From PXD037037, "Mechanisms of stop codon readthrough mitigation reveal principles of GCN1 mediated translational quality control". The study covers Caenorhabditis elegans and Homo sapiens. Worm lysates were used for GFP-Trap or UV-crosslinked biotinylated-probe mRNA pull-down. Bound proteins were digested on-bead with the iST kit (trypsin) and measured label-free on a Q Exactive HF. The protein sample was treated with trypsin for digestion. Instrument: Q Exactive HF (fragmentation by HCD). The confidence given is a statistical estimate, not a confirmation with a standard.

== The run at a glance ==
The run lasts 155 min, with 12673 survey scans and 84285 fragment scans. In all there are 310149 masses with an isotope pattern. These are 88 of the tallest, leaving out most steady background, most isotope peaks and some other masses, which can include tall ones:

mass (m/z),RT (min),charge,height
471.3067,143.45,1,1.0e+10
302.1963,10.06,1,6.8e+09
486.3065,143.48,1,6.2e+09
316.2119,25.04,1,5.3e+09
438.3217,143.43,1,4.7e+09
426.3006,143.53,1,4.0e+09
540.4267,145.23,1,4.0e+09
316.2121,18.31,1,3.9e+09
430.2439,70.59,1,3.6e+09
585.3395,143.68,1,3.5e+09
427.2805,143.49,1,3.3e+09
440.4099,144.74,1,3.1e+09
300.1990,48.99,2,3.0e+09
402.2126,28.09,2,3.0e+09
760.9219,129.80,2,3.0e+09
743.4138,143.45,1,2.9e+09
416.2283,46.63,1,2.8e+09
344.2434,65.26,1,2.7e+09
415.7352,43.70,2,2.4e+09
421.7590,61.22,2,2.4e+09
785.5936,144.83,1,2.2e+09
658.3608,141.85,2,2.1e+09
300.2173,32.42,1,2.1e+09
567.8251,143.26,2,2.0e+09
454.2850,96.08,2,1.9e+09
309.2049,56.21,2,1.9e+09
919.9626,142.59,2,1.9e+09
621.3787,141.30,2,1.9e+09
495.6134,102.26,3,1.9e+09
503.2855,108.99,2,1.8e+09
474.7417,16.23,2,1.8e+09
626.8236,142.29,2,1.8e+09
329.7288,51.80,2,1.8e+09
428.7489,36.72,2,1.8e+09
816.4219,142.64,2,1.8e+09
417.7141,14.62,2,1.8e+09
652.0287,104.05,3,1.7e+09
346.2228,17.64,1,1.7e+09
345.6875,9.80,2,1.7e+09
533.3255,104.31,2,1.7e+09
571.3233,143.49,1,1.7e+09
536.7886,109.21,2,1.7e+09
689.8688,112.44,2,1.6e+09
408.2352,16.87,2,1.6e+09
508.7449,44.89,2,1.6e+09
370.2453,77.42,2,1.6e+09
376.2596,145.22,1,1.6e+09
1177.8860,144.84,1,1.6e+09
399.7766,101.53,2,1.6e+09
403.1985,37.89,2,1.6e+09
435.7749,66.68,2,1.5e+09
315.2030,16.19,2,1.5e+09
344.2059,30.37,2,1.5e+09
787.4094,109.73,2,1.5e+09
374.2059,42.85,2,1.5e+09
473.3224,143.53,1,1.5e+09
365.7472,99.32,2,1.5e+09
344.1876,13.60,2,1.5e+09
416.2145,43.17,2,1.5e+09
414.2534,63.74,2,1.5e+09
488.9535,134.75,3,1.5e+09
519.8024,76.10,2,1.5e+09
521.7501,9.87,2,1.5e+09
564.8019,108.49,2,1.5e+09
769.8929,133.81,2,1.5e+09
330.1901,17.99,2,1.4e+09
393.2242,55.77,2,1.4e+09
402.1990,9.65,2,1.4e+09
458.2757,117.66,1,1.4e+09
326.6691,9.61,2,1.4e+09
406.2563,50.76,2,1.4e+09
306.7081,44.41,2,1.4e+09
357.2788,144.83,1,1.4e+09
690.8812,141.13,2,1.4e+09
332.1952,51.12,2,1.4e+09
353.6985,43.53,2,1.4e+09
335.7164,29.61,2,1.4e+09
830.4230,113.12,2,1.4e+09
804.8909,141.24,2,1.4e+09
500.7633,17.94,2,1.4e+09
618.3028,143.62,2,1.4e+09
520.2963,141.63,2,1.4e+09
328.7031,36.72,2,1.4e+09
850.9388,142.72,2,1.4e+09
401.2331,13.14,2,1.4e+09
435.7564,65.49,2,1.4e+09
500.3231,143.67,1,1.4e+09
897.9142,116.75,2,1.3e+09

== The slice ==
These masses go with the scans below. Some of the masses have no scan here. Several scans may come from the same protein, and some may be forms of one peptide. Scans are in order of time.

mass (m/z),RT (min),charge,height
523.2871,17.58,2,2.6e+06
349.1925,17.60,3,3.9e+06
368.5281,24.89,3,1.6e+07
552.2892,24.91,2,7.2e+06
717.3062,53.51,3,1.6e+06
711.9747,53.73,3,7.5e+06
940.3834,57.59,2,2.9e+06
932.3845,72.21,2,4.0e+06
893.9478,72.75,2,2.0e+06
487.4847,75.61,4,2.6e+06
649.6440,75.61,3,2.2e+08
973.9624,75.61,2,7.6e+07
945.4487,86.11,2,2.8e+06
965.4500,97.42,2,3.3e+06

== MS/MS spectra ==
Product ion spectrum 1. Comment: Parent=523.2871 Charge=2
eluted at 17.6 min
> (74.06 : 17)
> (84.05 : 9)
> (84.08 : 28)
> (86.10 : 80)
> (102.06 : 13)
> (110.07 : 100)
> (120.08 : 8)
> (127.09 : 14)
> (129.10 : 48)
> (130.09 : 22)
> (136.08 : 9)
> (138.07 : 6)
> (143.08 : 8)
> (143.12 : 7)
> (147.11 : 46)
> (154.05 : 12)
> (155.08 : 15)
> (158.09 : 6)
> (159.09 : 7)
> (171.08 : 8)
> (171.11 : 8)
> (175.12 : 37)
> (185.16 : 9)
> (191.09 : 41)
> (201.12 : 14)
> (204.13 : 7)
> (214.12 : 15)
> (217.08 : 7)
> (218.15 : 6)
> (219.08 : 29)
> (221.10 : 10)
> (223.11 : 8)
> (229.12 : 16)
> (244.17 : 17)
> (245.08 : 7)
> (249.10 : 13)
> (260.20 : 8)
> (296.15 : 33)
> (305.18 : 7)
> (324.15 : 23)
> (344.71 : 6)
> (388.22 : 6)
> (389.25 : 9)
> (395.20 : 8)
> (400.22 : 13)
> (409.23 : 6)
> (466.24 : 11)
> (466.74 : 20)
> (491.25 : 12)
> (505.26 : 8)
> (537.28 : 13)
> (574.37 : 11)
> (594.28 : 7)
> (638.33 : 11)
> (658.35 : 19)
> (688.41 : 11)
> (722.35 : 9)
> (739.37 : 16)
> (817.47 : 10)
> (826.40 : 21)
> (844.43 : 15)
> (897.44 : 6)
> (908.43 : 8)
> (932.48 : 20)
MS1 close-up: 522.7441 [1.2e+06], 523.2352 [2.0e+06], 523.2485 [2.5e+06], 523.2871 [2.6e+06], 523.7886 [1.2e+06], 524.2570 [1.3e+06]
Peptide: IDENGKITR
Probability correct: 99%
Alternatives: none
Protein: Ubiquitin-like protein 1-ribosomal protein eS31 fusion protein (rps-27A, P37165)
Fragment annotation:
> (74.06 : 17) <immonium T>
> (84.05 : 9) <immonium E-H2O>
> (84.08 : 28) <immonium K-NH3>
> (86.10 : 80) <immonium L/I>
> (102.06 : 13) <immonium E>
> (110.07 : 100) <unknown>
> (120.08 : 8) <unknown>
> (127.09 : 14) <unknown>
> (129.10 : 48) <unknown>
> (130.09 : 22) <unknown>
> (136.08 : 9) <unknown>
> (138.07 : 6) <unknown>
> (143.08 : 8) <unknown>
> (143.12 : 7) <unknown>
> (147.11 : 46) <unknown>
> (154.05 : 12) <unknown>
> (155.08 : 15) <unknown>
> (158.09 : 6) <y1-NH3>
> (159.09 : 7) <unknown>
> (171.08 : 8) <unknown>
> (171.11 : 8) <unknown>
> (175.12 : 37) <y1>
> (185.16 : 9) <unknown>
> (191.09 : 41) <unknown>
> (201.12 : 14) <a2>
> (204.13 : 7) <unknown>
> (214.12 : 15) <unknown>
> (217.08 : 7) <unknown>
> (218.15 : 6) <unknown>
> (219.08 : 29) <unknown>
> (221.10 : 10) <unknown>
> (223.11 : 8) <unknown>
> (229.12 : 16) <b2>
> (244.17 : 17) <unknown>
> (245.08 : 7) <unknown>
> (249.10 : 13) <unknown>
> (260.20 : 8) <unknown>
> (296.15 : 33) <unknown>
> (305.18 : 7) <unknown>
> (324.15 : 23) <unknown>
> (344.71 : 6) <y6^2>
> (388.22 : 6) <unknown>
> (389.25 : 9) <y3>
> (395.20 : 8) <unknown>
> (400.22 : 13) <y7-H2O^2>
> (409.23 : 6) <y7^2>
> (466.24 : 11) <unknown>
> (466.74 : 20) <y8^2>
> (491.25 : 12) <unknown>
> (505.26 : 8) <unknown>
> (537.28 : 13) <unknown>
> (574.37 : 11) <y5>
> (594.28 : 7) <unknown>
> (638.33 : 11) <unknown>
> (658.35 : 19) <unknown>
> (688.41 : 11) <y6>
> (722.35 : 9) <unknown>
> (739.37 : 16) <unknown>
> (817.47 : 10) <y7>
> (826.40 : 21) <unknown>
> (844.43 : 15) <unknown>
> (897.44 : 6) <unknown>
> (908.43 : 8) <unknown>
> (932.48 : 20) <y8>
Probable co-eluting peptide: HWGGGVM(+15.99)SAK/2 at m/z 523.25, with y1 147.11, y2 218.15, y3 305.18, b2 324.15, b6 594.28, y8 722.35, y9 908.43

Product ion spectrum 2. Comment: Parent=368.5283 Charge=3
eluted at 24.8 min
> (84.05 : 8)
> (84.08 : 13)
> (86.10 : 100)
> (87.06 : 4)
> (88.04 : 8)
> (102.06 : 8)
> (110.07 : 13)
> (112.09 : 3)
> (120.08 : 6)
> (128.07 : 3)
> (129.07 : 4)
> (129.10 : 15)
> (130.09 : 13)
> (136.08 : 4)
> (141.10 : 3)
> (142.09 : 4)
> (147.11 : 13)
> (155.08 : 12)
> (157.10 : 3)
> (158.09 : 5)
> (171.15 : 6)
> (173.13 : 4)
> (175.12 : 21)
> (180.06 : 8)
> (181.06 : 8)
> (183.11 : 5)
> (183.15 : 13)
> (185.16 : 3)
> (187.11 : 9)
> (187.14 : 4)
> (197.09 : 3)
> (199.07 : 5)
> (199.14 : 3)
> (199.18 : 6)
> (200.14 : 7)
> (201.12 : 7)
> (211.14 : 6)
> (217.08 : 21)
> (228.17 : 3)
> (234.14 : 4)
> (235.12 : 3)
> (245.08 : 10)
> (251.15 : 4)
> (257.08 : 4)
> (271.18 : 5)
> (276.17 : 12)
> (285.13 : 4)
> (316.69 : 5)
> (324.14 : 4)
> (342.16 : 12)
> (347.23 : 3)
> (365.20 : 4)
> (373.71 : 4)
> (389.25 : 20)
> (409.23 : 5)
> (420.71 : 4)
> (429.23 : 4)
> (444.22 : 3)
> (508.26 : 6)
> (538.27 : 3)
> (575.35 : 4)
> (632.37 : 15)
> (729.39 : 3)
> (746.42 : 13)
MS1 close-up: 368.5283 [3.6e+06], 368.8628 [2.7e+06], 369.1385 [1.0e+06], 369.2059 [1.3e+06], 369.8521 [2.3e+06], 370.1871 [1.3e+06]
Against scan 1, the neutral mass is about 58.00 Da heavier. Recurring here: that scan's y1 and y3. Shifted by that mass, divided by the ion's charge: scan 1's y5 to 632.37, y6 to 746.42, y6^2 to 373.71.
Peptide: IDENGK(+58.01)ITR
Probability correct: 75%
Alternatives: something else (25%)
Protein: Ubiquitin-like protein 1-ribosomal protein eS31 fusion protein (rps-27A, P37165), if the peptide is right
Fragment annotation:
> (84.05 : 8) <immonium E-H2O>
> (84.08 : 13) <unknown>
> (86.10 : 100) <immonium L/I>
> (87.06 : 4) <immonium N>
> (88.04 : 8) <immonium D>
> (102.06 : 8) <immonium E>
> (110.07 : 13) <unknown>
> (112.09 : 3) <immonium R-NH3>
> (120.08 : 6) <unknown>
> (128.07 : 3) <unknown>
> (129.07 : 4) <unknown>
> (129.10 : 15) <unknown>
> (130.09 : 13) <unknown>
> (136.08 : 4) <unknown>
> (141.10 : 3) <unknown>
> (142.09 : 4) <unknown>
> (147.11 : 13) <unknown>
> (155.08 : 12) <unknown>
> (157.10 : 3) <unknown>
> (158.09 : 5) <y1-NH3>
> (171.15 : 6) <unknown>
> (173.13 : 4) <unknown>
> (175.12 : 21) <y1>
> (180.06 : 8) <unknown>
> (181.06 : 8) <unknown>
> (183.11 : 5) <unknown>
> (183.15 : 13) <unknown>
> (185.16 : 3) <unknown>
> (187.11 : 9) <unknown>
> (187.14 : 4) <unknown>
> (197.09 : 3) <unknown>
> (199.07 : 5) <unknown>
> (199.14 : 3) <unknown>
> (199.18 : 6) <unknown>
> (200.14 : 7) <unknown>
> (201.12 : 7) <a2>
> (211.14 : 6) <unknown>
> (217.08 : 21) <unknown>
> (228.17 : 3) <unknown>
> (234.14 : 4) <unknown>
> (235.12 : 3) <unknown>
> (245.08 : 10) <unknown>
> (251.15 : 4) <unknown>
> (257.08 : 4) <unknown>
> (271.18 : 5) <unknown>
> (276.17 : 12) <y2>
> (285.13 : 4) <unknown>
> (316.69 : 5) <y5^2>
> (324.14 : 4) <unknown>
> (342.16 : 12) <unknown>
> (347.23 : 3) <unknown>
> (365.20 : 4) <y6-NH3^2>
> (373.71 : 4) <y6^2>
> (389.25 : 20) <y3>
> (409.23 : 5) <unknown>
> (420.71 : 4) <unknown>
> (429.23 : 4) <y7-H2O^2>
> (444.22 : 3) <unknown>
> (508.26 : 6) <unknown>
> (538.27 : 3) <unknown>
> (575.35 : 4) <y4>
> (632.37 : 15) <y5>
> (729.39 : 3) <y6-NH3>
> (746.42 : 13) <y6>

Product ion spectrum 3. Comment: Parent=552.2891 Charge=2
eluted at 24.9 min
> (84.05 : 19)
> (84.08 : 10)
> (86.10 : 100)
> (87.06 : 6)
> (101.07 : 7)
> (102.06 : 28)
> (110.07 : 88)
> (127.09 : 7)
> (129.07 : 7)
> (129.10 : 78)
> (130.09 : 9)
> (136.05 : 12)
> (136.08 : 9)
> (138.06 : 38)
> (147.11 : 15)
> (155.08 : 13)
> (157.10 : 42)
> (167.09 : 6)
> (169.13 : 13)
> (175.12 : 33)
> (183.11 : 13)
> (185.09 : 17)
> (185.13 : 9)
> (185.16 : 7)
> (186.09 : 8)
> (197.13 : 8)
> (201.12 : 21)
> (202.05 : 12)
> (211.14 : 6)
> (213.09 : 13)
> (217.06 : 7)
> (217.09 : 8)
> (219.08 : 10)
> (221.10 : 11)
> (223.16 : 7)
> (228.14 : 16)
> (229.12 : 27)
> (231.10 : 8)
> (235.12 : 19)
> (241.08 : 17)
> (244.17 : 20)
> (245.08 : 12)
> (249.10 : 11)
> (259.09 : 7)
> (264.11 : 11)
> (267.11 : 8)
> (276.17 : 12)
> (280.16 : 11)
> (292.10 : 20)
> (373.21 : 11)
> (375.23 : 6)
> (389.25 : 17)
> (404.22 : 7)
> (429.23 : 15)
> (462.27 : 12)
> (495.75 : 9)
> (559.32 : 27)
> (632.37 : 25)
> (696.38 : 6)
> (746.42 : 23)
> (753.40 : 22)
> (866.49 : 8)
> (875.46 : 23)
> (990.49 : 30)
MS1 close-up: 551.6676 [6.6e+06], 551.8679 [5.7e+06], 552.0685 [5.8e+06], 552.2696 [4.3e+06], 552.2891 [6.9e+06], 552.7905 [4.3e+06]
Compared with scan 1, the neutral mass is about 58.00 Da heavier. Shared peaks include scan 1's b2, y1 and y3. Moved by the same mass, divided by the ion's charge: scan 1's y5 to 632.37, y6 to 746.42, y7 to 875.46, y8 to 990.49, y8^2 to 495.75.
Peptide: IDENGK(+58.01)ITR
Probability correct: 75%
Alternatives: something else (25%)
Protein: Ubiquitin-like protein 1-ribosomal protein eS31 fusion protein (rps-27A, P37165), if the peptide is right
Fragment annotation:
> (84.05 : 19) <immonium E-H2O>
> (84.08 : 10) <unknown>
> (86.10 : 100) <immonium L/I>
> (87.06 : 6) <immonium N>
> (101.07 : 7) <unknown>
> (102.06 : 28) <immonium E>
> (110.07 : 88) <unknown>
> (127.09 : 7) <unknown>
> (129.07 : 7) <unknown>
> (129.10 : 78) <unknown>
> (130.09 : 9) <unknown>
> (136.05 : 12) <unknown>
> (136.08 : 9) <unknown>
> (138.06 : 38) <unknown>
> (147.11 : 15) <unknown>
> (155.08 : 13) <unknown>
> (157.10 : 42) <unknown>
> (167.09 : 6) <unknown>
> (169.13 : 13) <unknown>
> (175.12 : 33) <y1>
> (183.11 : 13) <unknown>
> (185.09 : 17) <unknown>
> (185.13 : 9) <unknown>
> (185.16 : 7) <unknown>
> (186.09 : 8) <unknown>
> (197.13 : 8) <unknown>
> (201.12 : 21) <a2>
> (202.05 : 12) <unknown>
> (211.14 : 6) <unknown>
> (213.09 : 13) <unknown>
> (217.06 : 7) <unknown>
> (217.09 : 8) <unknown>
> (219.08 : 10) <unknown>
> (221.10 : 11) <unknown>
> (223.16 : 7) <unknown>
> (228.14 : 16) <unknown>
> (229.12 : 27) <b2>
> (231.10 : 8) <unknown>
> (235.12 : 19) <unknown>
> (241.08 : 17) <unknown>
> (244.17 : 20) <unknown>
> (245.08 : 12) <unknown>
> (249.10 : 11) <unknown>
> (259.09 : 7) <unknown>
> (264.11 : 11) <unknown>
> (267.11 : 8) <unknown>
> (276.17 : 12) <y2>
> (280.16 : 11) <unknown>
> (292.10 : 20) <unknown>
> (373.21 : 11) <unknown>
> (375.23 : 6) <unknown>
> (389.25 : 17) <y3>
> (404.22 : 7) <unknown>
> (429.23 : 15) <y7-H2O^2>
> (462.27 : 12) <unknown>
> (495.75 : 9) <y8^2>
> (559.32 : 27) <unknown>
> (632.37 : 25) <y5>
> (696.38 : 6) <unknown>
> (746.42 : 23) <y6>
> (753.40 : 22) <unknown>
> (866.49 : 8) <unknown>
> (875.46 : 23) <y7>
> (990.49 : 30) <y8>

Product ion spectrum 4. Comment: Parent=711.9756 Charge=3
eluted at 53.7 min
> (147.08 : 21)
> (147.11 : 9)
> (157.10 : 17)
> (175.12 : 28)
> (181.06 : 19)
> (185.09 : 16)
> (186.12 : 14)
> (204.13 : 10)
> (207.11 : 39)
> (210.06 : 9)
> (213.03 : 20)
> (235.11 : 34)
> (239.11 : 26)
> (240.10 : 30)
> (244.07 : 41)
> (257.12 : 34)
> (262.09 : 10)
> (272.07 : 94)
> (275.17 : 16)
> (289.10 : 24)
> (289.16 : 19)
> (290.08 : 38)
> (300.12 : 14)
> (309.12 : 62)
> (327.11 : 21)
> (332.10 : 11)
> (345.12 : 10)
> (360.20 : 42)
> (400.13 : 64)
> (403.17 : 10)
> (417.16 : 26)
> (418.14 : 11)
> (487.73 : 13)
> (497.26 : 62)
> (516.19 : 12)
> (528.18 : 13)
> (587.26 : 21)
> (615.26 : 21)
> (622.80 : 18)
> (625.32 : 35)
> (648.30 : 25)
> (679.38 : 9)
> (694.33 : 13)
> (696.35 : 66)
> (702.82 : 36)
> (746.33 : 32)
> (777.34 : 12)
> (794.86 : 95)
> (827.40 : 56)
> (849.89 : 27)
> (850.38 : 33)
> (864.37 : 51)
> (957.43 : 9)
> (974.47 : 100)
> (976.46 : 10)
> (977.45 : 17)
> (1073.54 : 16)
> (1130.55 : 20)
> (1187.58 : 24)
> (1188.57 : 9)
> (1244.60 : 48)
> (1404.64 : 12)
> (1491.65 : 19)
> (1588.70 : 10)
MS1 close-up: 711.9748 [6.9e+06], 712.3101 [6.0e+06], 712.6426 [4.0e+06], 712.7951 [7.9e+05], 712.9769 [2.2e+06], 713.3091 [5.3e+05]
Peptide: EC(+57.02)QQPSC(+57.02)GGGVFMAQHANR
Probability correct: 99%
Alternatives: none
Protein: Ubiquitin-like protein 1-ribosomal protein eS31 fusion protein (rps-27A, P37165)
Fragment annotation:
> (147.08 : 21) <unknown>
> (147.11 : 9) <unknown>
> (157.10 : 17) <int. GV>
> (175.12 : 28) <y1>
> (181.06 : 19) <unknown>
> (185.09 : 16) <int. PS>
> (186.12 : 14) <unknown>
> (204.13 : 10) <unknown>
> (207.11 : 39) <unknown>
> (210.06 : 9) <unknown>
> (213.03 : 20) <unknown>
> (235.11 : 34) <unknown>
> (239.11 : 26) <unknown>
> (240.10 : 30) <unknown>
> (244.07 : 41) <unknown>
> (257.12 : 34) <int. QQ>
> (262.09 : 10) <a2>
> (272.07 : 94) <b2-H2O>
> (275.17 : 16) <unknown>
> (289.10 : 24) <int. C(+57.02)Q>
> (289.16 : 19) <y2>
> (290.08 : 38) <b2>
> (300.12 : 14) <unknown>
> (309.12 : 62) <unknown>
> (327.11 : 21) <int. PSC(+57.02)-H2O>
> (332.10 : 11) <int. C(+57.02)GGG>
> (345.12 : 10) <int. PSC(+57.02)>
> (360.20 : 42) <y3>
> (400.13 : 64) <b3-H2O>
> (403.17 : 10) <unknown>
> (417.16 : 26) <int. C(+57.02)QQ>
> (418.14 : 11) <b3>
> (487.73 : 13) <y8^2>
> (497.26 : 62) <y4>
> (516.19 : 12) <int. PSC(+57.02)GGG>
> (528.18 : 13) <unknown>
> (587.26 : 21) <unknown>
> (615.26 : 21) <unknown>
> (622.80 : 18) <y12^2>
> (625.32 : 35) <y5>
> (648.30 : 25) <unknown>
> (679.38 : 9) <unknown>
> (694.33 : 13) <unknown>
> (696.35 : 66) <y6>
> (702.82 : 36) <y13^2>
> (746.33 : 32) <y14^2>
> (777.34 : 12) <unknown>
> (794.86 : 95) <y15^2>
> (827.40 : 56) <y7>
> (849.89 : 27) <y16-H2O^2>
> (850.38 : 33) <y16-NH3^2>
> (864.37 : 51) <unknown>
> (957.43 : 9) <y8-NH3>
> (974.47 : 100) <y8>
> (976.46 : 10) <unknown>
> (977.45 : 17) <unknown>
> (1073.54 : 16) <y9>
> (1130.55 : 20) <y10>
> (1187.58 : 24) <y11>
> (1188.57 : 9) <unknown>
> (1244.60 : 48) <y12>
> (1404.64 : 12) <y13>
> (1491.65 : 19) <y14>
> (1588.70 : 10) <unknown>

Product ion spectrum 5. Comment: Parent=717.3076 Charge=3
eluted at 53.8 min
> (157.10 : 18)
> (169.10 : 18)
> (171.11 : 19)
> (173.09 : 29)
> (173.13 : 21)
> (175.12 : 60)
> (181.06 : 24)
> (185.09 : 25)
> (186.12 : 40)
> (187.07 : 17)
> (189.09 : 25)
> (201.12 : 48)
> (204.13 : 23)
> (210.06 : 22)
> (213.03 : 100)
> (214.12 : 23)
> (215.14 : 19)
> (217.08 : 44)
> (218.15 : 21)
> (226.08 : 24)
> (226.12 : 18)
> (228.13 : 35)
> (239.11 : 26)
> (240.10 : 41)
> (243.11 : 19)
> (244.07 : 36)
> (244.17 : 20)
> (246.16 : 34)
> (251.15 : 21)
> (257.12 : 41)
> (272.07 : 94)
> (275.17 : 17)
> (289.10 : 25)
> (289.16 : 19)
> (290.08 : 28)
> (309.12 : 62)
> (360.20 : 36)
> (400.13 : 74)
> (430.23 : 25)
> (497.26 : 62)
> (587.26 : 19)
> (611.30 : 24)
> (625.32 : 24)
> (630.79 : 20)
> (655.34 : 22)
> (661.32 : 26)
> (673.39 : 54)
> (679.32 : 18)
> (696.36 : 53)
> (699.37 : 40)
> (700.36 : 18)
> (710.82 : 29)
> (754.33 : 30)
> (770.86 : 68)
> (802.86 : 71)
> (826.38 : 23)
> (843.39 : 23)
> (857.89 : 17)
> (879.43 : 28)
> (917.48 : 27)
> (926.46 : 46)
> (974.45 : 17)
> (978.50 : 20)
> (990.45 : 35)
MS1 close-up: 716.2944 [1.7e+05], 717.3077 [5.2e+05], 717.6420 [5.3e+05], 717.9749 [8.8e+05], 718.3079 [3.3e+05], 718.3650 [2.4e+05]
Compared with scan 4, the neutral mass is about 16.00 Da heavier. The peaks in common include that scan's b2, y1, y2, y3, y4, y5 and y6. Shifted by that mass, divided by the ion's charge: scan 4's y7 to 843.39, y8 to 990.45, y12^2 to 630.79, y13^2 to 710.82, y14^2 to 754.33.
Peptide: EC(+57.02)QQPSC(+57.02)GGGVFM(+15.99)AQHANR
Probability correct: 99%
Alternatives: none
Protein: Ubiquitin-like protein 1-ribosomal protein eS31 fusion protein (rps-27A, P37165)
Fragment annotation:
> (157.10 : 18) <unknown>
> (169.10 : 18) <unknown>
> (171.11 : 19) <unknown>
> (173.09 : 29) <unknown>
> (173.13 : 21) <unknown>
> (175.12 : 60) <y1>
> (181.06 : 24) <unknown>
> (185.09 : 25) <unknown>
> (186.12 : 40) <unknown>
> (187.07 : 17) <unknown>
> (189.09 : 25) <unknown>
> (201.12 : 48) <unknown>
> (204.13 : 23) <unknown>
> (210.06 : 22) <unknown>
> (213.03 : 100) <unknown>
> (214.12 : 23) <int. GGV>
> (215.14 : 19) <unknown>
> (217.08 : 44) <unknown>
> (218.15 : 21) <unknown>
> (226.08 : 24) <unknown>
> (226.12 : 18) <unknown>
> (228.13 : 35) <unknown>
> (239.11 : 26) <unknown>
> (240.10 : 41) <unknown>
> (243.11 : 19) <unknown>
> (244.07 : 36) <unknown>
> (244.17 : 20) <unknown>
> (246.16 : 34) <unknown>
> (251.15 : 21) <unknown>
> (257.12 : 41) <unknown>
> (272.07 : 94) <b2-H2O>
> (275.17 : 17) <unknown>
> (289.10 : 25) <unknown>
> (289.16 : 19) <y2>
> (290.08 : 28) <b2>
> (309.12 : 62) <unknown>
> (360.20 : 36) <y3>
> (400.13 : 74) <b3-H2O>
> (430.23 : 25) <unknown>
> (497.26 : 62) <y4>
> (587.26 : 19) <unknown>
> (611.30 : 24) <unknown>
> (625.32 : 24) <y5>
> (630.79 : 20) <y12^2>
> (655.34 : 22) <unknown>
> (661.32 : 26) <unknown>
> (673.39 : 54) <unknown>
> (679.32 : 18) <y6-NH3>
> (696.36 : 53) <y6>
> (699.37 : 40) <unknown>
> (700.36 : 18) <unknown>
> (710.82 : 29) <y13^2>
> (754.33 : 30) <y14^2>
> (770.86 : 68) <y15-CH4SO^2>
> (802.86 : 71) <y15^2>
> (826.38 : 23) <y7-NH3>
> (843.39 : 23) <y7>
> (857.89 : 17) <y16-H2O^2>
> (879.43 : 28) <unknown>
> (917.48 : 27) <unknown>
> (926.46 : 46) <unknown>
> (974.45 : 17) <unknown>
> (978.50 : 20) <unknown>
> (990.45 : 35) <y8>

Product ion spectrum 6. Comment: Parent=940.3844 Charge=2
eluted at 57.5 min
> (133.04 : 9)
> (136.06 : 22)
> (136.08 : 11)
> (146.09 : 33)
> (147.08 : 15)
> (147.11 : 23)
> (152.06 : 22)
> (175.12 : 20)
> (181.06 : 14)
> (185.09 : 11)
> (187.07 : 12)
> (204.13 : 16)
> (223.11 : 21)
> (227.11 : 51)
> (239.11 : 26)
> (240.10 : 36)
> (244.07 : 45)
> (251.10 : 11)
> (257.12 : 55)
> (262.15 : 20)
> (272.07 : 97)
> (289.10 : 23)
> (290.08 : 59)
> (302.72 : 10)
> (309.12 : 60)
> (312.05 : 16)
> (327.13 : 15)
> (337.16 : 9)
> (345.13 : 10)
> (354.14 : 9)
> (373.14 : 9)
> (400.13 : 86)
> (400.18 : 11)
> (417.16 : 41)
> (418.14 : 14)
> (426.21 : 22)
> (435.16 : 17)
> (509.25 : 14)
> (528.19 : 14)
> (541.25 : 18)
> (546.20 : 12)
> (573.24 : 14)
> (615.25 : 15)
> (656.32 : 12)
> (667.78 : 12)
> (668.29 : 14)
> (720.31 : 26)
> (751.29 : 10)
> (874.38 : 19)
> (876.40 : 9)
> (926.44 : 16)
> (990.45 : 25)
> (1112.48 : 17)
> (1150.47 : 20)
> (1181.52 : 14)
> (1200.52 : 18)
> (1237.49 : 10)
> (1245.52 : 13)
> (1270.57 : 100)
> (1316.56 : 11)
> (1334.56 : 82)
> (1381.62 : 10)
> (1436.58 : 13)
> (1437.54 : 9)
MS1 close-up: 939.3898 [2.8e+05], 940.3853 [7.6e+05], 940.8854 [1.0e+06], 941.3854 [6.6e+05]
Relative to scan 5, the neutral mass is about 270.15 Da lighter. The peaks in common include that scan's b2. Moved by the same mass, divided by the ion's charge: scan 5's y4 to 227.11 (y2 here), y6 to 426.21 (y4 here), y7 to 573.24 (y5 here), y8 to 720.31 (y6 here), y15^2 to 667.78 (y13^2 here).
Peptide: EC(+57.02)QQPSC(+57.02)GGGVFM(+15.99)AQHA
Probability correct: 99%
Alternatives: none
Protein: Ubiquitin-like protein 1-ribosomal protein eS31 fusion protein (rps-27A, P37165)
Fragment annotation:
> (133.04 : 9) <immonium C(cam)>
> (136.06 : 22) <unknown>
> (136.08 : 11) <unknown>
> (146.09 : 33) <unknown>
> (147.08 : 15) <unknown>
> (147.11 : 23) <unknown>
> (152.06 : 22) <unknown>
> (175.12 : 20) <unknown>
> (181.06 : 14) <unknown>
> (185.09 : 11) <unknown>
> (187.07 : 12) <unknown>
> (204.13 : 16) <unknown>
> (223.11 : 21) <unknown>
> (227.11 : 51) <y2>
> (239.11 : 26) <unknown>
> (240.10 : 36) <unknown>
> (244.07 : 45) <unknown>
> (251.10 : 11) <unknown>
> (257.12 : 55) <unknown>
> (262.15 : 20) <unknown>
> (272.07 : 97) <b2-H2O>
> (289.10 : 23) <unknown>
> (290.08 : 59) <b2>
> (302.72 : 10) <unknown>
> (309.12 : 60) <unknown>
> (312.05 : 16) <unknown>
> (327.13 : 15) <unknown>
> (337.16 : 9) <y3-H2O>
> (345.13 : 10) <unknown>
> (354.14 : 9) <unknown>
> (373.14 : 9) <unknown>
> (400.13 : 86) <b3-H2O>
> (400.18 : 11) <unknown>
> (417.16 : 41) <int. C(+57.02)QQ>
> (418.14 : 14) <b3>
> (426.21 : 22) <y4>
> (435.16 : 17) <unknown>
> (509.25 : 14) <y5-CH4SO>
> (528.19 : 14) <b4-H2O>
> (541.25 : 18) <unknown>
> (546.20 : 12) <b4>
> (573.24 : 14) <y5>
> (615.25 : 15) <unknown>
> (656.32 : 12) <y6-CH4SO>
> (667.78 : 12) <y13^2>
> (668.29 : 14) <unknown>
> (720.31 : 26) <y6>
> (751.29 : 10) <unknown>
> (874.38 : 19) <unknown>
> (876.40 : 9) <y8>
> (926.44 : 16) <y10-CH4SO>
> (990.45 : 25) <y10>
> (1112.48 : 17) <unknown>
> (1150.47 : 20) <y11>
> (1181.52 : 14) <unknown>
> (1200.52 : 18) <unknown>
> (1237.49 : 10) <unknown>
> (1245.52 : 13) <unknown>
> (1270.57 : 100) <y13-CH4SO>
> (1316.56 : 11) <y13-H2O>
> (1334.56 : 82) <y13>
> (1381.62 : 10) <unknown>
> (1436.58 : 13) <unknown>
> (1437.54 : 9) <unknown>

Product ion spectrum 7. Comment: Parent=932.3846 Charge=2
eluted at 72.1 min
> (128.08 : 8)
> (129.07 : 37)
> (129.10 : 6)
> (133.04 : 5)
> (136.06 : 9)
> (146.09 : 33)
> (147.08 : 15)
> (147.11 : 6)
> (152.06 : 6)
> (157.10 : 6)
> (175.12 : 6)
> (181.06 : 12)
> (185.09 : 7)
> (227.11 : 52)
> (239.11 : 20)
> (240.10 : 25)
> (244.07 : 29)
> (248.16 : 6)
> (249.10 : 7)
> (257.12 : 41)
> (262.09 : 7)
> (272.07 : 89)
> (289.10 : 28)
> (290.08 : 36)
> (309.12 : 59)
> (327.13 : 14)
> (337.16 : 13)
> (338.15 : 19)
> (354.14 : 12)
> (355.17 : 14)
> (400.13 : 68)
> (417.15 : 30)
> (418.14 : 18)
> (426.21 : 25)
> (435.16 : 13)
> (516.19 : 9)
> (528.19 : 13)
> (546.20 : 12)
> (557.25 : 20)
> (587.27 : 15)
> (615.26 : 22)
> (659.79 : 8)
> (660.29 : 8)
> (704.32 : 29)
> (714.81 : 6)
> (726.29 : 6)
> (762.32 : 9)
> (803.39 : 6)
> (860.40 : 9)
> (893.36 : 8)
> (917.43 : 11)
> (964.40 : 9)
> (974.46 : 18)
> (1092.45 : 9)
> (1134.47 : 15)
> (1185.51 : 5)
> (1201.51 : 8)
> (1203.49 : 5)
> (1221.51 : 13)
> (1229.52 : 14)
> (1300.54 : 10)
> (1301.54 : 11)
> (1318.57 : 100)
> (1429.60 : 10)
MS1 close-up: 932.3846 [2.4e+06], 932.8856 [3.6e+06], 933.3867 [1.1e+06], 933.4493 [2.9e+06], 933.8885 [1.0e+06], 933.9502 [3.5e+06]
Relative to scan 6, the neutral mass is about 16.00 Da lighter. Shared peaks include scan 6's b2, b3, b4, y2 and y4. Moved by the same mass: scan 6's y5 to 557.25, y6 to 704.32, y8 to 860.40, y10 to 974.46, y11 to 1134.47.
Peptide: EC(+57.02)QQPSC(+57.02)GGGVFMAQHA
Probability correct: 99%
Alternatives: none
Protein: Ubiquitin-like protein 1-ribosomal protein eS31 fusion protein (rps-27A, P37165)
Fragment annotation:
> (128.08 : 8) <unknown>
> (129.07 : 37) <unknown>
> (129.10 : 6) <int. GV-CO>
> (133.04 : 5) <immonium C(cam)>
> (136.06 : 9) <unknown>
> (146.09 : 33) <unknown>
> (147.08 : 15) <unknown>
> (147.11 : 6) <unknown>
> (152.06 : 6) <unknown>
> (157.10 : 6) <int. GV>
> (175.12 : 6) <unknown>
> (181.06 : 12) <unknown>
> (185.09 : 7) <int. PS>
> (227.11 : 52) <y2>
> (239.11 : 20) <unknown>
> (240.10 : 25) <unknown>
> (244.07 : 29) <unknown>
> (248.16 : 6) <unknown>
> (249.10 : 7) <unknown>
> (257.12 : 41) <int. QQ>
> (262.09 : 7) <a2>
> (272.07 : 89) <b2-H2O>
> (289.10 : 28) <int. C(+57.02)Q>
> (290.08 : 36) <b2>
> (309.12 : 59) <unknown>
> (327.13 : 14) <unknown>
> (337.16 : 13) <y3-H2O>
> (338.15 : 19) <y3-NH3>
> (354.14 : 12) <unknown>
> (355.17 : 14) <y3>
> (400.13 : 68) <b3-H2O>
> (417.15 : 30) <int. C(+57.02)QQ>
> (418.14 : 18) <b3>
> (426.21 : 25) <y4>
> (435.16 : 13) <unknown>
> (516.19 : 9) <int. PSC(+57.02)GGG>
> (528.19 : 13) <b4-H2O>
> (546.20 : 12) <b4>
> (557.25 : 20) <y5>
> (587.27 : 15) <unknown>
> (615.26 : 22) <unknown>
> (659.79 : 8) <y13^2>
> (660.29 : 8) <y13^2 iso1>
> (704.32 : 29) <y6>
> (714.81 : 6) <y14-H2O^2>
> (726.29 : 6) <unknown>
> (762.32 : 9) <unknown>
> (803.39 : 6) <y7>
> (860.40 : 9) <y8>
> (893.36 : 8) <unknown>
> (917.43 : 11) <y9>
> (964.40 : 9) <unknown>
> (974.46 : 18) <y10>
> (1092.45 : 9) <unknown>
> (1134.47 : 15) <y11>
> (1185.51 : 5) <unknown>
> (1201.51 : 8) <unknown>
> (1203.49 : 5) <y12-H2O>
> (1221.51 : 13) <y12>
> (1229.52 : 14) <unknown>
> (1300.54 : 10) <unknown>
> (1301.54 : 11) <y13-NH3>
> (1318.57 : 100) <y13>
> (1429.60 : 10) <y14-NH3>

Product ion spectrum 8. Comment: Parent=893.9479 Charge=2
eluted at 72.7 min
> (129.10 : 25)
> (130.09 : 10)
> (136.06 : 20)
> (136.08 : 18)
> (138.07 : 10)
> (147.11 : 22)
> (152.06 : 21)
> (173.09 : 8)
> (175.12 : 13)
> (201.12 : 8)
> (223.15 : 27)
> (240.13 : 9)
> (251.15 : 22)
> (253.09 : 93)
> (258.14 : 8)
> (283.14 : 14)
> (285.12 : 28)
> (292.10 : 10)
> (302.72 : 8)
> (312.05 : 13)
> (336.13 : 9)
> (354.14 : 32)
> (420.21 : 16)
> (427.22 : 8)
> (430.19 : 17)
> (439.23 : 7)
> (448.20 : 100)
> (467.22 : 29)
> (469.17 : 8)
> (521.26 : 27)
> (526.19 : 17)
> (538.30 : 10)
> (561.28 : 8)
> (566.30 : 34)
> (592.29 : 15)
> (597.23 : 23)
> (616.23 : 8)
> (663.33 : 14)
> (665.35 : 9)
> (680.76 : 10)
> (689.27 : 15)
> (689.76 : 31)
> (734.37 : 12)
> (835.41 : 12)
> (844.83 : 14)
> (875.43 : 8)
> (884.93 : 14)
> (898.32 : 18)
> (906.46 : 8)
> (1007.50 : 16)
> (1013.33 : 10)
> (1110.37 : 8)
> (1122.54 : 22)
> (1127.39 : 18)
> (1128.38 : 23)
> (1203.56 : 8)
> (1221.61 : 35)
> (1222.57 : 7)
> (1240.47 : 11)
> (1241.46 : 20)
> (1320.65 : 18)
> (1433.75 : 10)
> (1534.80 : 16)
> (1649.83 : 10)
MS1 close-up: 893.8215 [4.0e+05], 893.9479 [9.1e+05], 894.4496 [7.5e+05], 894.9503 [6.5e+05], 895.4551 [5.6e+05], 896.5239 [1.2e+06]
Peptide: HDTLVVDTATAAATSGEK
Probability correct: 99%
Alternatives: none
Protein: Ubiquitin-like protein 1-ribosomal protein eS31 fusion protein (rps-27A, P37165)
Fragment annotation:
> (129.10 : 25) <y1-H2O>
> (130.09 : 10) <y1-NH3>
> (136.06 : 20) <unknown>
> (136.08 : 18) <unknown>
> (138.07 : 10) <unknown>
> (147.11 : 22) <y1>
> (152.06 : 21) <unknown>
> (173.09 : 8) <int. TA>
> (175.12 : 13) <unknown>
> (201.12 : 8) <unknown>
> (223.15 : 27) <unknown>
> (240.13 : 9) <unknown>
> (251.15 : 22) <unknown>
> (253.09 : 93) <b2>
> (258.14 : 8) <y2-H2O>
> (283.14 : 14) <unknown>
> (285.12 : 28) <unknown>
> (292.10 : 10) <unknown>
> (302.72 : 8) <unknown>
> (312.05 : 13) <unknown>
> (336.13 : 9) <b3-H2O>
> (354.14 : 32) <b3>
> (420.21 : 16) <y4>
> (427.22 : 8) <unknown>
> (430.19 : 17) <unknown>
> (439.23 : 7) <a4>
> (448.20 : 100) <unknown>
> (467.22 : 29) <b4>
> (469.17 : 8) <unknown>
> (521.26 : 27) <y5>
> (526.19 : 17) <unknown>
> (538.30 : 10) <a5>
> (561.28 : 8) <unknown>
> (566.30 : 34) <b5>
> (592.29 : 15) <y6>
> (597.23 : 23) <unknown>
> (616.23 : 8) <unknown>
> (663.33 : 14) <y7>
> (665.35 : 9) <b6>
> (680.76 : 10) <unknown>
> (689.27 : 15) <unknown>
> (689.76 : 31) <unknown>
> (734.37 : 12) <y8>
> (835.41 : 12) <y9>
> (844.83 : 14) <unknown>
> (875.43 : 8) <unknown>
> (884.93 : 14) <parent-H2O^2>
> (898.32 : 18) <unknown>
> (906.46 : 8) <y10>
> (1007.50 : 16) <y11>
> (1013.33 : 10) <unknown>
> (1110.37 : 8) <unknown>
> (1122.54 : 22) <y12>
> (1127.39 : 18) <unknown>
> (1128.38 : 23) <unknown>
> (1203.56 : 8) <y13-H2O>
> (1221.61 : 35) <y13>
> (1222.57 : 7) <unknown>
> (1240.47 : 11) <unknown>
> (1241.46 : 20) <unknown>
> (1320.65 : 18) <y14>
> (1433.75 : 10) <y15>
> (1534.80 : 16) <y16>
> (1649.83 : 10) <y17>

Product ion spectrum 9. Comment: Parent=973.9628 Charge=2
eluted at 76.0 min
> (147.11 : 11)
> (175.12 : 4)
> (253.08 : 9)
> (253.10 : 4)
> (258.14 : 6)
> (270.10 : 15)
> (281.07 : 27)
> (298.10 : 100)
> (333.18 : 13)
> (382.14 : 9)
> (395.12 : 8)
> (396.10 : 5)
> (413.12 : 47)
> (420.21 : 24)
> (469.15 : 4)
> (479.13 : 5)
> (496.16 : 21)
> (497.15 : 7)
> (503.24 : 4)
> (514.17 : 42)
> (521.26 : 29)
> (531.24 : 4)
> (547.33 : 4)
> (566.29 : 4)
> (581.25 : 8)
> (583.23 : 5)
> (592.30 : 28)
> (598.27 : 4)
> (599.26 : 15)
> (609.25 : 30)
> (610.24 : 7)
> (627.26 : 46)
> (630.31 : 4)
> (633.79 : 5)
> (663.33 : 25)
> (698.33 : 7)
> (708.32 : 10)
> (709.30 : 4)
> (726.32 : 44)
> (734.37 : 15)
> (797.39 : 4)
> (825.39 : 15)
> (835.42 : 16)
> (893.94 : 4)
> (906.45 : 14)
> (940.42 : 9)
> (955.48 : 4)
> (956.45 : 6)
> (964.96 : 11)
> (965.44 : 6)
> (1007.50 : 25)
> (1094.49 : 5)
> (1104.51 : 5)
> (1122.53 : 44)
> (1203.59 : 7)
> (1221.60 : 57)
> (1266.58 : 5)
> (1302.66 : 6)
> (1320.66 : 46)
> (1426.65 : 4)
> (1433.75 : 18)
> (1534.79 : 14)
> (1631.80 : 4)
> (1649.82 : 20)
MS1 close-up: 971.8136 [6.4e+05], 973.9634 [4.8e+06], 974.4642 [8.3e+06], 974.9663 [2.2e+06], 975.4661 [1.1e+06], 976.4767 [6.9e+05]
Against scan 8, this peptide measures about 160.03 Da heavier. Shared peaks include scan 8's y10, y11, y12, y13, y14, y15, y16 and y17. Shifted by that mass: scan 8's b2 to 413.12 (b3 here), b3 to 514.17 (b4 here), b4 to 627.26 (b5 here), b5 to 726.32 (b6 here), b6 to 825.39 (b7 here).
Peptide: C(+57.02)HDTLVVDTATAAATSGEK
Probability correct: 99%
Alternatives: none
Protein: Ubiquitin-like protein 1-ribosomal protein eS31 fusion protein (rps-27A, P37165)
Fragment annotation:
> (147.11 : 11) <y1>
> (175.12 : 4) <unknown>
> (253.08 : 9) <unknown>
> (253.10 : 4) <unknown>
> (258.14 : 6) <y2-H2O>
> (270.10 : 15) <a2>
> (281.07 : 27) <unknown>
> (298.10 : 100) <b2>
> (333.18 : 13) <y3>
> (382.14 : 9) <unknown>
> (395.12 : 8) <b3-H2O>
> (396.10 : 5) <unknown>
> (413.12 : 47) <b3>
> (420.21 : 24) <y4>
> (469.15 : 4) <unknown>
> (479.13 : 5) <unknown>
> (496.16 : 21) <b4-H2O>
> (497.15 : 7) <unknown>
> (503.24 : 4) <y5-H2O>
> (514.17 : 42) <b4>
> (521.26 : 29) <y5>
> (531.24 : 4) <unknown>
> (547.33 : 4) <unknown>
> (566.29 : 4) <unknown>
> (581.25 : 8) <unknown>
> (583.23 : 5) <unknown>
> (592.30 : 28) <y6>
> (598.27 : 4) <b11-H2O^2>
> (599.26 : 15) <a5>
> (609.25 : 30) <b5-H2O>
> (610.24 : 7) <unknown>
> (627.26 : 46) <b5>
> (630.31 : 4) <unknown>
> (633.79 : 5) <b12-H2O^2>
> (663.33 : 25) <y7>
> (698.33 : 7) <a6>
> (708.32 : 10) <b6-H2O>
> (709.30 : 4) <unknown>
> (726.32 : 44) <b6>
> (734.37 : 15) <y8>
> (797.39 : 4) <a7>
> (825.39 : 15) <b7>
> (835.42 : 16) <y9>
> (893.94 : 4) <y18^2>
> (906.45 : 14) <y10>
> (940.42 : 9) <b8>
> (955.48 : 4) <unknown>
> (956.45 : 6) <unknown>
> (964.96 : 11) <parent-H2O^2>
> (965.44 : 6) <parent-NH3^2>
> (1007.50 : 25) <y11>
> (1094.49 : 5) <b10-H2O>
> (1104.51 : 5) <y12-H2O>
> (1122.53 : 44) <y12>
> (1203.59 : 7) <y13-H2O>
> (1221.60 : 57) <y13>
> (1266.58 : 5) <b12-H2O>
> (1302.66 : 6) <y14-H2O>
> (1320.66 : 46) <y14>
> (1426.65 : 4) <b14>
> (1433.75 : 18) <y15>
> (1534.79 : 14) <y16>
> (1631.80 : 4) <unknown>
> (1649.82 : 20) <y17>

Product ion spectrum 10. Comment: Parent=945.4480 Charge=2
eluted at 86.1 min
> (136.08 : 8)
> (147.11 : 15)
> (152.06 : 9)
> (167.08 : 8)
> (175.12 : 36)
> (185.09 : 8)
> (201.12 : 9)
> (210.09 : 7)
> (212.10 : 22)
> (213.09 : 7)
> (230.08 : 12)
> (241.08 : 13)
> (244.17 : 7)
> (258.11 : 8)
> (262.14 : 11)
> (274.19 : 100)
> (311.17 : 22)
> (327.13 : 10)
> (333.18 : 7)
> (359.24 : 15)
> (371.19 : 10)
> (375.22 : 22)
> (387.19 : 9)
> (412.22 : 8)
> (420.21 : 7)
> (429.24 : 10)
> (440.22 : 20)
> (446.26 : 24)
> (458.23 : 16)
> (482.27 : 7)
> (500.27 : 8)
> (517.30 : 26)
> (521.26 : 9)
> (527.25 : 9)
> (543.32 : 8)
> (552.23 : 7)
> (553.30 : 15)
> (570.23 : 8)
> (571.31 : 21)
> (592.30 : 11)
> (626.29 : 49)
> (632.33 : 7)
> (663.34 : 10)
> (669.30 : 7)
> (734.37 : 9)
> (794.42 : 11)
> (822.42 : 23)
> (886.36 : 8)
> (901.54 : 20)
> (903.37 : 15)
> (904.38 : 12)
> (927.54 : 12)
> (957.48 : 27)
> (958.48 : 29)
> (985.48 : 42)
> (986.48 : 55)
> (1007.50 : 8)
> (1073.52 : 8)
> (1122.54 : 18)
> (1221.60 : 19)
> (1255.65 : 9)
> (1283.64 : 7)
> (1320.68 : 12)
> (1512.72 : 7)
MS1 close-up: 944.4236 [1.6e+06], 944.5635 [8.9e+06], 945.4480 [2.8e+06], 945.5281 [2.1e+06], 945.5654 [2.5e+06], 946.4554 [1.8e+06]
Compared with scan 9, the neutral mass is about 57.03 Da lighter. The peaks in common include scan 9's y5, y6, y7, y8, y11, y12, y13 and y14. Moved by the same mass: scan 9's b5 to 570.23, b6 to 669.30.
Peptide: CHDTLVVDTATAAATSGEK
Probability correct: 99%
Alternatives: none
Protein: Ubiquitin-like protein 1-ribosomal protein eS31 fusion protein (rps-27A, P37165)
Fragment annotation:
> (136.08 : 8) <unknown>
> (147.11 : 15) <y1>
> (152.06 : 9) <unknown>
> (167.08 : 8) <unknown>
> (175.12 : 36) <unknown>
> (185.09 : 8) <unknown>
> (201.12 : 9) <unknown>
> (210.09 : 7) <unknown>
> (212.10 : 22) <unknown>
> (213.09 : 7) <unknown>
> (230.08 : 12) <unknown>
> (241.08 : 13) <b2>
> (244.17 : 7) <unknown>
> (258.11 : 8) <unknown>
> (262.14 : 11) <unknown>
> (274.19 : 100) <unknown>
> (311.17 : 22) <unknown>
> (327.13 : 10) <unknown>
> (333.18 : 7) <y3>
> (359.24 : 15) <unknown>
> (371.19 : 10) <unknown>
> (375.22 : 22) <unknown>
> (387.19 : 9) <unknown>
> (412.22 : 8) <unknown>
> (420.21 : 7) <y4>
> (429.24 : 10) <unknown>
> (440.22 : 20) <unknown>
> (446.26 : 24) <unknown>
> (458.23 : 16) <unknown>
> (482.27 : 7) <unknown>
> (500.27 : 8) <unknown>
> (517.30 : 26) <unknown>
> (521.26 : 9) <y5>
> (527.25 : 9) <unknown>
> (543.32 : 8) <unknown>
> (552.23 : 7) <b5-H2O>
> (553.30 : 15) <unknown>
> (570.23 : 8) <b5>
> (571.31 : 21) <unknown>
> (592.30 : 11) <y6>
> (626.29 : 49) <unknown>
> (632.33 : 7) <unknown>
> (663.34 : 10) <y7>
> (669.30 : 7) <b6>
> (734.37 : 9) <y8>
> (794.42 : 11) <unknown>
> (822.42 : 23) <unknown>
> (886.36 : 8) <unknown>
> (901.54 : 20) <unknown>
> (903.37 : 15) <unknown>
> (904.38 : 12) <unknown>
> (927.54 : 12) <unknown>
> (957.48 : 27) <unknown>
> (958.48 : 29) <unknown>
> (985.48 : 42) <unknown>
> (986.48 : 55) <unknown>
> (1007.50 : 8) <y11>
> (1073.52 : 8) <unknown>
> (1122.54 : 18) <y12>
> (1221.60 : 19) <y13>
> (1255.65 : 9) <unknown>
> (1283.64 : 7) <unknown>
> (1320.68 : 12) <y14>
> (1512.72 : 7) <unknown>

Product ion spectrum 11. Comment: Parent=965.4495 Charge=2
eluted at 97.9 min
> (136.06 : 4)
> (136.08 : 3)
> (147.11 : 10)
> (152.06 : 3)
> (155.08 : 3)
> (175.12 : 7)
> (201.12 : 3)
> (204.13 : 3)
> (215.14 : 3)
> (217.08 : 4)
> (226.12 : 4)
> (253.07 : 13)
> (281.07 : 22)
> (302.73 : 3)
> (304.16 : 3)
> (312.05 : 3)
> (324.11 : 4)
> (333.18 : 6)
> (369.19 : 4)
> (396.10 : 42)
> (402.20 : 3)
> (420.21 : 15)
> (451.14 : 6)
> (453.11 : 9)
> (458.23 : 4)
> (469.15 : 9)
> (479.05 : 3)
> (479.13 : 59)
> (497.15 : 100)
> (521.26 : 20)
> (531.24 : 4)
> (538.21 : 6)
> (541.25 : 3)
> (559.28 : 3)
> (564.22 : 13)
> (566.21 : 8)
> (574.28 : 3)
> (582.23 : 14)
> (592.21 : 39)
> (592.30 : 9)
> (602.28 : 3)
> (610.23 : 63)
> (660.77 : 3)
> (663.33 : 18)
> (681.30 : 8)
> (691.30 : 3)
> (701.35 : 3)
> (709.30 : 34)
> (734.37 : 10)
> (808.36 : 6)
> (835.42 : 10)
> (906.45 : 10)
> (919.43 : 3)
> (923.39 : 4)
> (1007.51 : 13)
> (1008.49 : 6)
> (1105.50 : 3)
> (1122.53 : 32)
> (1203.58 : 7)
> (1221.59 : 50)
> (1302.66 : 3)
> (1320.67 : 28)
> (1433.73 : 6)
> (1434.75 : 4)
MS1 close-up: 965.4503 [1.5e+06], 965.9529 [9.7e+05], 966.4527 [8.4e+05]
Against scan 9, this peptide measures about 17.03 Da lighter. Shared peaks include that scan's y8, y9, y10, y11, y12, y13, y14 and y15. Shifted by that mass: scan 9's b2 to 281.07, b3 to 396.10, b4 to 497.15, b5 to 610.23, b6 to 709.30.
Peptide: C(+39.99)HDTLVVDTATAAATSGEK
Probability correct: 75%
Alternatives: something else (25%)
Protein: Ubiquitin-like protein 1-ribosomal protein eS31 fusion protein (rps-27A, P37165), if the peptide is right
Fragment annotation:
> (136.06 : 4) <unknown>
> (136.08 : 3) <unknown>
> (147.11 : 10) <y1>
> (152.06 : 3) <unknown>
> (155.08 : 3) <unknown>
> (175.12 : 7) <unknown>
> (201.12 : 3) <unknown>
> (204.13 : 3) <unknown>
> (215.14 : 3) <int. TL>
> (217.08 : 4) <int. DT>
> (226.12 : 4) <unknown>
> (253.07 : 13) <a2>
> (281.07 : 22) <b2>
> (302.73 : 3) <unknown>
> (304.16 : 3) <unknown>
> (312.05 : 3) <unknown>
> (324.11 : 4) <unknown>
> (333.18 : 6) <y3>
> (369.19 : 4) <unknown>
> (396.10 : 42) <b3>
> (402.20 : 3) <y4-H2O>
> (420.21 : 15) <y4>
> (451.14 : 6) <unknown>
> (453.11 : 9) <unknown>
> (458.23 : 4) <unknown>
> (469.15 : 9) <a4>
> (479.05 : 3) <unknown>
> (479.13 : 59) <b4-H2O>
> (497.15 : 100) <b4>
> (521.26 : 20) <y5>
> (531.24 : 4) <unknown>
> (538.21 : 6) <unknown>
> (541.25 : 3) <unknown>
> (559.28 : 3) <unknown>
> (564.22 : 13) <unknown>
> (566.21 : 8) <unknown>
> (574.28 : 3) <y6-H2O>
> (582.23 : 14) <a5>
> (592.21 : 39) <b5-H2O>
> (592.30 : 9) <y6>
> (602.28 : 3) <unknown>
> (610.23 : 63) <b5>
> (660.77 : 3) <unknown>
> (663.33 : 18) <y7>
> (681.30 : 8) <a6>
> (691.30 : 3) <b6-H2O>
> (701.35 : 3) <unknown>
> (709.30 : 34) <b6>
> (734.37 : 10) <y8>
> (808.36 : 6) <b7>
> (835.42 : 10) <y9>
> (906.45 : 10) <y10>
> (919.43 : 3) <unknown>
> (923.39 : 4) <b8>
> (1007.51 : 13) <y11>
> (1008.49 : 6) <unknown>
> (1105.50 : 3) <y12-NH3>
> (1122.53 : 32) <y12>
> (1203.58 : 7) <y13-H2O>
> (1221.59 : 50) <y13>
> (1302.66 : 3) <y14-H2O>
> (1320.67 : 28) <y14>
> (1433.73 : 6) <y15>
> (1434.75 : 4) <unknown>

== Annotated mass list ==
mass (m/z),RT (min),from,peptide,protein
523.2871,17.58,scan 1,IDENGKITR,rps-27A
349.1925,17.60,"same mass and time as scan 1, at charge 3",IDENGKITR,rps-27A
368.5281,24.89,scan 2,IDENGK(+58.01)ITR (uncertain),"rps-27A, if the peptide is right"
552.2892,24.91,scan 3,IDENGK(+58.01)ITR (uncertain),"rps-27A, if the peptide is right"
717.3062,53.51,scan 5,EC(+57.02)QQPSC(+57.02)GGGVFM(+15.99)AQHANR,rps-27A
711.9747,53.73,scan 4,EC(+57.02)QQPSC(+57.02)GGGVFMAQHANR,rps-27A
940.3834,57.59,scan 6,EC(+57.02)QQPSC(+57.02)GGGVFM(+15.99)AQHA,rps-27A
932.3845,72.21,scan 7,EC(+57.02)QQPSC(+57.02)GGGVFMAQHA,rps-27A
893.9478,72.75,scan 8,HDTLVVDTATAAATSGEK,rps-27A
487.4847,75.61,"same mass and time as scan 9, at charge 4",C(+57.02)HDTLVVDTATAAATSGEK,rps-27A
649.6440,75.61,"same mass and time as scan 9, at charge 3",C(+57.02)HDTLVVDTATAAATSGEK,rps-27A
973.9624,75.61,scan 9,C(+57.02)HDTLVVDTATAAATSGEK,rps-27A
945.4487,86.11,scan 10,CHDTLVVDTATAAATSGEK,rps-27A
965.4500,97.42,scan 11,C(+39.99)HDTLVVDTATAAATSGEK (uncertain),"rps-27A, if the peptide is right"

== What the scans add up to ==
- Scans 1, 4, 5, 6, 7, 8, 9 and 10: 5 peptides of Ubiquitin-like protein 1-ribosomal protein eS31 fusion protein (rps-27A, P37165). These scans cover residues 102-110, 114-132 and 138-156 of its 163 residues. Scans 2, 3 and 11 may belong here too.